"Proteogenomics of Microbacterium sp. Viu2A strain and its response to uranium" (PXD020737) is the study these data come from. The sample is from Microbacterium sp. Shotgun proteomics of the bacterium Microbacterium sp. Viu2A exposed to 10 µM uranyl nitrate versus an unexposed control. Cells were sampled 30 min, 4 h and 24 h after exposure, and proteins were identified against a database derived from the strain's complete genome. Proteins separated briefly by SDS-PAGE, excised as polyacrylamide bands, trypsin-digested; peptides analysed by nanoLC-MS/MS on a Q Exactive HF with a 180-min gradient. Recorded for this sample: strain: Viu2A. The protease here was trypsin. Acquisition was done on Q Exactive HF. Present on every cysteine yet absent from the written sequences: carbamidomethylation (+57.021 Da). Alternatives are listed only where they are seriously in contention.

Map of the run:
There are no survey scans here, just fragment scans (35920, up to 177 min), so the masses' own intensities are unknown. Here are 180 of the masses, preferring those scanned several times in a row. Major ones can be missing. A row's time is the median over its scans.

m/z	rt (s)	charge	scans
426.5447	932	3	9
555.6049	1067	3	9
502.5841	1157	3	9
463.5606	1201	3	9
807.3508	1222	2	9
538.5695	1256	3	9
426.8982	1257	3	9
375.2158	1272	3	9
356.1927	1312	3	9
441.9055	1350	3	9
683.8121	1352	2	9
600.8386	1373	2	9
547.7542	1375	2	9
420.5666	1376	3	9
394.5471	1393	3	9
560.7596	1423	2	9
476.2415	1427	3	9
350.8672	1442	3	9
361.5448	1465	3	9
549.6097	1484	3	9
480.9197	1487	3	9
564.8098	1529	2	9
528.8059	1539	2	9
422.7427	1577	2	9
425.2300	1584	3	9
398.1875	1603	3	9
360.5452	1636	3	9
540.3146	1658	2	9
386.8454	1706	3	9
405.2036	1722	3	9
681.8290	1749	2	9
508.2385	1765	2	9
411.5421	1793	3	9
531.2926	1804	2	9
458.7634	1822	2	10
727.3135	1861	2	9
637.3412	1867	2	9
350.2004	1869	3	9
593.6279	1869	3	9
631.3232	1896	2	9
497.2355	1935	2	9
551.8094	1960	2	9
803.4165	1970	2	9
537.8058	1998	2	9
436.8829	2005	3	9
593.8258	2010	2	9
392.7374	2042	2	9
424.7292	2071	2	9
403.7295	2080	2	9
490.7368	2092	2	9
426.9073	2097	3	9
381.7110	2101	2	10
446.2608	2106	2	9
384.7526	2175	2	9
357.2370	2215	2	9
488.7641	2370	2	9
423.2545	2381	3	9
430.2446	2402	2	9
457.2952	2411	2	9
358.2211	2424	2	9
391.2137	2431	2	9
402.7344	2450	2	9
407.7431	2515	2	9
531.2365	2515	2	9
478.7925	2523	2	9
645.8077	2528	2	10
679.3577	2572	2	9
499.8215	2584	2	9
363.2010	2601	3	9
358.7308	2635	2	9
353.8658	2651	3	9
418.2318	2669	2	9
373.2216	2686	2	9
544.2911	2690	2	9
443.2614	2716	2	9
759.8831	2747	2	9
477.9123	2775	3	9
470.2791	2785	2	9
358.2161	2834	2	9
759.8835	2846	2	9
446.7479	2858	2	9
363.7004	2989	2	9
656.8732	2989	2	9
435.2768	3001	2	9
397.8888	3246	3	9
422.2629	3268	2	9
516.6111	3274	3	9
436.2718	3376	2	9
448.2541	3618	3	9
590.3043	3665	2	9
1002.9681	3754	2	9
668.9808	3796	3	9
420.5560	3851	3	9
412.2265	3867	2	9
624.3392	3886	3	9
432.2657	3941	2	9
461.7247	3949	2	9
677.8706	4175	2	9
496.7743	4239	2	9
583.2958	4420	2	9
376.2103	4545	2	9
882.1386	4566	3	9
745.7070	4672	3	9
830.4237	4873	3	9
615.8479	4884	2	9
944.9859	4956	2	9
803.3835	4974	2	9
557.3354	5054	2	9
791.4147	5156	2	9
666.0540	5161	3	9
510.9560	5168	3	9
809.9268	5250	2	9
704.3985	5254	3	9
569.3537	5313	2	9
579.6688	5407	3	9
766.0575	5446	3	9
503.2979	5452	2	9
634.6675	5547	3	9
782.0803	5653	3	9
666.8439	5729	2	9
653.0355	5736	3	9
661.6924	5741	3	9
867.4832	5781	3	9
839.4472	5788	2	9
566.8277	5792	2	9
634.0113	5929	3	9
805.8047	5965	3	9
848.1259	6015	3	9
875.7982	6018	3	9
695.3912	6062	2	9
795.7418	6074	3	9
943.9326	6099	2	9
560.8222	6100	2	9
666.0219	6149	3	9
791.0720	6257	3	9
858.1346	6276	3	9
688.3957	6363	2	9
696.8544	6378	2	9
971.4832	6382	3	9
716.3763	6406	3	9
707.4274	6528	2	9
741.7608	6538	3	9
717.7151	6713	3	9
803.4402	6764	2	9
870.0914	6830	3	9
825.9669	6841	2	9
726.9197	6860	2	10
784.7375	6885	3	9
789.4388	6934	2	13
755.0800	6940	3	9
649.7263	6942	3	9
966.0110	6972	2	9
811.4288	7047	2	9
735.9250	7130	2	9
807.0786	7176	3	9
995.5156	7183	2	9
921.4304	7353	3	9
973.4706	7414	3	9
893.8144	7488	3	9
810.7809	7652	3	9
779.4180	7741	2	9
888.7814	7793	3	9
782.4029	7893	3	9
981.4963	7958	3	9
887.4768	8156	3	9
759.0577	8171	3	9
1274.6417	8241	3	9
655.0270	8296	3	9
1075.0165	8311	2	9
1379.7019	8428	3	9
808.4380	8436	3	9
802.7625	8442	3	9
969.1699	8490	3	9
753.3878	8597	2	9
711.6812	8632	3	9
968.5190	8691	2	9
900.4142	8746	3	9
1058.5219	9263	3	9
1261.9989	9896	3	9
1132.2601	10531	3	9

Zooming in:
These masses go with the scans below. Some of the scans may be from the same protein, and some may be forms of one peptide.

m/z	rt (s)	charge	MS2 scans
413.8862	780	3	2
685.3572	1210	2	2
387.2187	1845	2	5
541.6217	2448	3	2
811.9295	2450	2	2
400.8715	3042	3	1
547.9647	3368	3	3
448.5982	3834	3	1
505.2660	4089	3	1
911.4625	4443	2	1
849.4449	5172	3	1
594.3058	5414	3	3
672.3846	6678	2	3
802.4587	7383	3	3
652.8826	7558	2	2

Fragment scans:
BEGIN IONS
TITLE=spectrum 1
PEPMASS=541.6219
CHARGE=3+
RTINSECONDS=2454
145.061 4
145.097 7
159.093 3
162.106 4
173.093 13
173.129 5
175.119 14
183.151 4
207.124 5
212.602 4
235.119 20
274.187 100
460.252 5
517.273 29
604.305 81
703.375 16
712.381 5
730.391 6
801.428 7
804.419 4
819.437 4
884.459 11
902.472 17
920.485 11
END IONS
Peaks accounted for: 175.119 y1, 274.187 y2, 460.252 y4, 517.273 y5, 604.305 y6, 703.375 y7, 804.419 y8, 173.093 b2, 819.437 b8, 920.485 b9, 801.428 b8-H2O, 902.472 b9-H2O, 145.097 a2, 145.061 internal SG, 207.124 internal PH-CO, 235.119 internal PH
Leading candidate: ATPHPLTTTVSGADVR
Confidence: very strong, 99%
From: Glutamate--tRNA ligase (gltX, A0A4Y4B246, Microbacterium maritypicum)

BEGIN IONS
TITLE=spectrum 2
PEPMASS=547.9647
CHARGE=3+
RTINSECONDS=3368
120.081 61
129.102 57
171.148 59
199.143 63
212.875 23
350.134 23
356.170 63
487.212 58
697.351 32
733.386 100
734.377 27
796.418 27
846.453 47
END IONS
Peaks accounted for: 733.386 y7, 356.170 b3, 487.212 b4, 697.351 b6, 796.418 b7, 129.102 y1-H2O, 120.081 F immonium
Leading candidate: FAHMPLVLGETGNKK
Confidence: strong, 90%
From: Glutamate--tRNA ligase (gltX, A0A4Y4B246, Microbacterium maritypicum)

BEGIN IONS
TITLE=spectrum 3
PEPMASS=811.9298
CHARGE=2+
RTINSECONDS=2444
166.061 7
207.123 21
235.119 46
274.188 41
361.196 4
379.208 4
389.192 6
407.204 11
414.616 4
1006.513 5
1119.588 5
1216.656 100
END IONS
Peaks accounted for: 274.188 y2, 1006.513 y10, 1119.588 y11, 1216.656 y12, 407.204 b4, 389.192 b4-H2O, 379.208 a4, 207.123 internal PH-CO, 235.119 internal PH
Leading candidate: ATPHPLTTTVSGADVR
Confidence: strong, 90%
From: Glutamate--tRNA ligase (gltX, A0A4Y4B246, Microbacterium maritypicum)

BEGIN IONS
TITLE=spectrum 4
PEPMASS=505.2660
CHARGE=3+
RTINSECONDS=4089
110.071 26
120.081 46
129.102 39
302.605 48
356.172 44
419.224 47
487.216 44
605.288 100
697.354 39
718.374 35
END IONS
Relative to scan 2, the neutral mass is about 128.10 Da lighter. The peaks in common include that scan's b3, b4 and b6. Moved by the same mass: that scan's y7 to 605.288 (y6 here).
Peaks accounted for: 419.224 y4, 605.288 y6, 718.374 y7, 356.172 b3, 487.216 b4, 697.354 b6, 129.102 y1-H2O, 110.071 H immonium, 120.081 F immonium
Leading candidate: FAHMPLVLGETGNK
Confidence: strong, 90%
From: Glutamate--tRNA ligase (gltX, A0A4Y4B246, Microbacterium maritypicum)

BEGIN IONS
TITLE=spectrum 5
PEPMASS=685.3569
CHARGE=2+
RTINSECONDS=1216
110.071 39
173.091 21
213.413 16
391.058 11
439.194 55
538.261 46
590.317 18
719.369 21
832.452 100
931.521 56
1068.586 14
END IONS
Peaks accounted for: 719.369 y6, 832.452 y7, 931.521 y8, 1068.586 y9, 173.091 b2, 439.194 b4, 538.261 b5, 110.071 H immonium
Leading candidate: TAEHVIESAERK
Confidence: very strong, 99%
From: Uncharacterized protein (MLI01_28570, A0A4Y4BB27, Microbacterium maritypicum)

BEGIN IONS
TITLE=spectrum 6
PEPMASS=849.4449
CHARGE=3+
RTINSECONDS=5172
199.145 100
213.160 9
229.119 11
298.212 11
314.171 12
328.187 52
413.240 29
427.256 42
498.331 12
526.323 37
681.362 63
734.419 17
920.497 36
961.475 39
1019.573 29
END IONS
Peaks accounted for: 734.419 y6, 920.497 y7, 1019.573 y8, 961.475 y16^2+, 199.145 b2, 298.212 b3, 413.240 b4, 526.323 b5, 498.331 a5, 213.160 internal LV, 229.119 internal DL, 314.171 internal VVD, 328.187 internal VDL, 427.256 internal VVDL
Leading candidate: VVVDLVPNHSSDQHVWFQQALK
Confidence: strong, 90%
From: Glycoside hydrolase family 13 protein (F6W70_11525, A0AAD3ZY46, Microbacterium maritypicum)

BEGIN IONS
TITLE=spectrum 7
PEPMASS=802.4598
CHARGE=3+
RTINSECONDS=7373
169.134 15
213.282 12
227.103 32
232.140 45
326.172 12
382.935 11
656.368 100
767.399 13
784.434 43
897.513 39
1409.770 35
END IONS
Peaks accounted for: 232.140 y2, 656.368 y6, 784.434 y7, 897.513 y8, 326.172 b3, 1409.770 b13, 767.399 y7-NH3, 169.134 a2, 227.103 internal PE
Leading candidate: VPEVLRPYLGGLDVIQPLVDGR
Confidence: strong, 90%
From: Serine--tRNA ligase (serS, A0A4Y4B7L3, Microbacterium maritypicum)

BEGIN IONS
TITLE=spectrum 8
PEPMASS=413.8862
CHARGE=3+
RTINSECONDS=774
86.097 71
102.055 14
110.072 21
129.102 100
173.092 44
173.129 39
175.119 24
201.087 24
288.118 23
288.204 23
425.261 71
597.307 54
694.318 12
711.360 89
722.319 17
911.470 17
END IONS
Peaks accounted for: 175.119 y1, 288.204 y2, 425.261 y3, 597.307 y5, 711.360 y6, 911.470 y8, 694.318 y6-NH3, 173.092 internal AE-CO, 201.087 internal AE, 288.118 internal AES, 86.097 L/I immonium, 102.055 E immonium, 110.072 H immonium
Leading candidate: KAESINGDHIR
Confidence: very strong, 99%
From: Glutamate--tRNA ligase (gltX, A0A4Y4B246, Microbacterium maritypicum)

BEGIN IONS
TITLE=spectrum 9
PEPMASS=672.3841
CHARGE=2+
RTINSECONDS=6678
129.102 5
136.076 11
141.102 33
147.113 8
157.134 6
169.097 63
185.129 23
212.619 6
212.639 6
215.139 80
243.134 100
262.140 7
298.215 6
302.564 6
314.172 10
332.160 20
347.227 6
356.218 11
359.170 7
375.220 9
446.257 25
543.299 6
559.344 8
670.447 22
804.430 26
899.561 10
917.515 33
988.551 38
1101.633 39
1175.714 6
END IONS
Peaks accounted for: 147.113 y1, 262.140 y2, 375.220 y3, 446.257 y4, 559.344 y5, 804.430 y7, 917.515 y8, 988.551 y9, 1101.633 y10, 243.134 b2, 356.218 b3, 129.102 y1-H2O, 215.139 a2, 157.134 internal IA-CO, 185.129 internal IA, 298.215 internal IAL, 314.172 internal EIA
Leading candidate: LEIALMNLALDK
Confidence: very strong, 99%
From: Serine--tRNA ligase (serS, A0A4Y4B7L3, Microbacterium maritypicum)

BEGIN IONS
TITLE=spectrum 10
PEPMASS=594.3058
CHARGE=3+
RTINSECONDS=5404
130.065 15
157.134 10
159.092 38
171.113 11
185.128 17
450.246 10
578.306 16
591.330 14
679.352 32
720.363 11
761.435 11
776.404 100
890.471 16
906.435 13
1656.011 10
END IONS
Peaks accounted for: 450.246 y4, 578.306 y5, 679.352 y6, 776.404 y7, 720.363 b6, 906.435 b7, 159.092 W immonium
Leading candidate: KYDIEAWVPTQGAFR
Confidence: strong, 90%
From: Serine--tRNA ligase (serS, A0A4Y4B7L3, Microbacterium maritypicum)

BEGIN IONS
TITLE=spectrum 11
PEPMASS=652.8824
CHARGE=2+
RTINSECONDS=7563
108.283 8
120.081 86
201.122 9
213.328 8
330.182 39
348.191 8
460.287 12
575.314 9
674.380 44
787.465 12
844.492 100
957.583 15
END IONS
Peaks accounted for: 460.287 y4, 575.314 y5, 674.380 y6, 787.465 y7, 844.492 y8, 201.122 b2, 348.191 b3, 330.182 b3-H2O, 120.081 F immonium
Leading candidate: LSFLGIVDTIAR
Confidence: very strong, 99%
From: 1-deoxy-D-xylulose-5-phosphate reductoisomerase (dxr, A0ACD4B1V4, Microbacterium maritypicum)

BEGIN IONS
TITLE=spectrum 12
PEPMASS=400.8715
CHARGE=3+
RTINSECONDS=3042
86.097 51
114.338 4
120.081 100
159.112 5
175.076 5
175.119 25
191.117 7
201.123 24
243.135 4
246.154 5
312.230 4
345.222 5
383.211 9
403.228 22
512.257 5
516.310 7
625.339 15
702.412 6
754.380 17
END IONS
Peaks accounted for: 175.119 y1, 246.154 y2, 383.211 y3, 512.257 y4, 625.339 y5, 754.380 y6, 191.117 a2, 243.135 internal LE, 86.097 L/I immonium, 120.081 F immonium
Leading candidate: FADLELEHAR
Confidence: very strong, 99%
From: Amidohydrolase family protein (PWF71_15240, A0AAJ5VAF3, Microbacterium maritypicum)

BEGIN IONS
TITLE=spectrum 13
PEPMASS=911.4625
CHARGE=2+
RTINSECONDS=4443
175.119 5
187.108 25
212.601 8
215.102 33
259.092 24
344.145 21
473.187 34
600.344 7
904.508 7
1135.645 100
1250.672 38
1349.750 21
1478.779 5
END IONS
Peaks accounted for: 175.119 y1, 1135.645 y10, 1250.672 y11, 1349.750 y12, 1478.779 y13, 215.102 b2, 344.145 b3, 473.187 b4, 187.108 a2, 259.092 internal EE
Leading candidate: DVEEVDPSSTLALYKR
Confidence: strong, 90%
From: Glycoside hydrolase family 13 protein (F6W70_11525, A0AAD3ZY46, Microbacterium maritypicum)

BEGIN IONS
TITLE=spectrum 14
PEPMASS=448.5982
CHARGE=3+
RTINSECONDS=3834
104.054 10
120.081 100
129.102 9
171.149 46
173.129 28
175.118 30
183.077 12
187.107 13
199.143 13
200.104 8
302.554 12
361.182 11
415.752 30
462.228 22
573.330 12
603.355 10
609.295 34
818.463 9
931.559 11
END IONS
Peaks accounted for: 175.118 y1, 603.355 y5, 415.752 y7^2+, 573.330 y10^2+, 199.143 b2, 171.149 a2, 120.081 F immonium
Leading candidate: VVTVDARPLFAR
Confidence: strong, 90%
From: Putative agmatine deiminase (MLI01_31200, A0A4Y4B8N1, Microbacterium maritypicum)

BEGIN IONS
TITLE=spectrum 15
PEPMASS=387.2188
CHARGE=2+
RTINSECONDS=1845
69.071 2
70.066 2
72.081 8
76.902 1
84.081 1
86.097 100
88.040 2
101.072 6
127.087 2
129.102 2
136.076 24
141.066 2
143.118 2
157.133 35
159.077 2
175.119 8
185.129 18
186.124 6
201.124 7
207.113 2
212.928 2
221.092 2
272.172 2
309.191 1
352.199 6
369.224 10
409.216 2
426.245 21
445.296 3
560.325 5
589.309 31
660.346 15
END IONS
Peaks accounted for: 175.119 y1, 272.172 y2, 369.224 y3, 426.245 y4, 589.309 y5, 660.346 y6, 185.129 b2, 352.199 y3-NH3, 409.216 y4-NH3, 157.133 a2, 221.092 internal YG, 70.066 P immonium, 86.097 L/I immonium, 136.076 Y immonium
Leading candidate: IAYGPPR
Confidence: very strong, 99%
From: Glutamate--tRNA ligase (gltX, A0A4Y4B246, Microbacterium maritypicum)

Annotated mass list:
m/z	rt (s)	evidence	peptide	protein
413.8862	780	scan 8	KAESINGDHIR	gltX
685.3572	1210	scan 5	TAEHVIESAERK	Uncharacterized protein (A0A4Y4BB27)
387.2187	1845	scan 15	IAYGPPR	gltX
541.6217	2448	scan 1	ATPHPLTTTVSGADVR	gltX
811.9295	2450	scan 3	ATPHPLTTTVSGADVR	gltX
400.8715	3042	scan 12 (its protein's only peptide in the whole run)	FADLELEHAR	Amidohydrolase family protein (A0AAJ5VAF3) (rests on one peptide)
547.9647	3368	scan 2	FAHMPLVLGETGNKK	gltX
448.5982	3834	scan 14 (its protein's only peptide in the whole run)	VVTVDARPLFAR	Putative agmatine deiminase (A0A4Y4B8N1) (rests on one peptide)
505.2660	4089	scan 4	FAHMPLVLGETGNK	gltX
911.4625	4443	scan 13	DVEEVDPSSTLALYKR	Glycoside hydrolase family 13 protein (A0AAD3ZY46)
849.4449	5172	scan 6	VVVDLVPNHSSDQHVWFQQALK	Glycoside hydrolase family 13 protein (A0AAD3ZY46)
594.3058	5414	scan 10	KYDIEAWVPTQGAFR	serS
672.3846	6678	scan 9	LEIALMNLALDK	serS
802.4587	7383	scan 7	VPEVLRPYLGGLDVIQPLVDGR	serS
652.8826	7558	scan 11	LSFLGIVDTIAR	dxr

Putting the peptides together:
- Scans 1, 2, 3, 4, 8 and 15: 5 peptides of Glutamate--tRNA ligase (gltX, A0A4Y4B246, Microbacterium maritypicum). These scans cover residues 2-17, 253-267, 333-343 and 458-464 of its 501 residues.
- Scans 6 and 13: 2 peptides of Glycoside hydrolase family 13 protein (F6W70_11525, A0AAD3ZY46, Microbacterium maritypicum). These scans cover residues 104-125 and 464-479 of its 556 residues.
- Scans 7, 9 and 10: 3 peptides of Serine--tRNA ligase (serS, A0A4Y4B7L3, Microbacterium maritypicum). These scans cover residues 170-181, 331-345 and 414-435 of its 438 residues.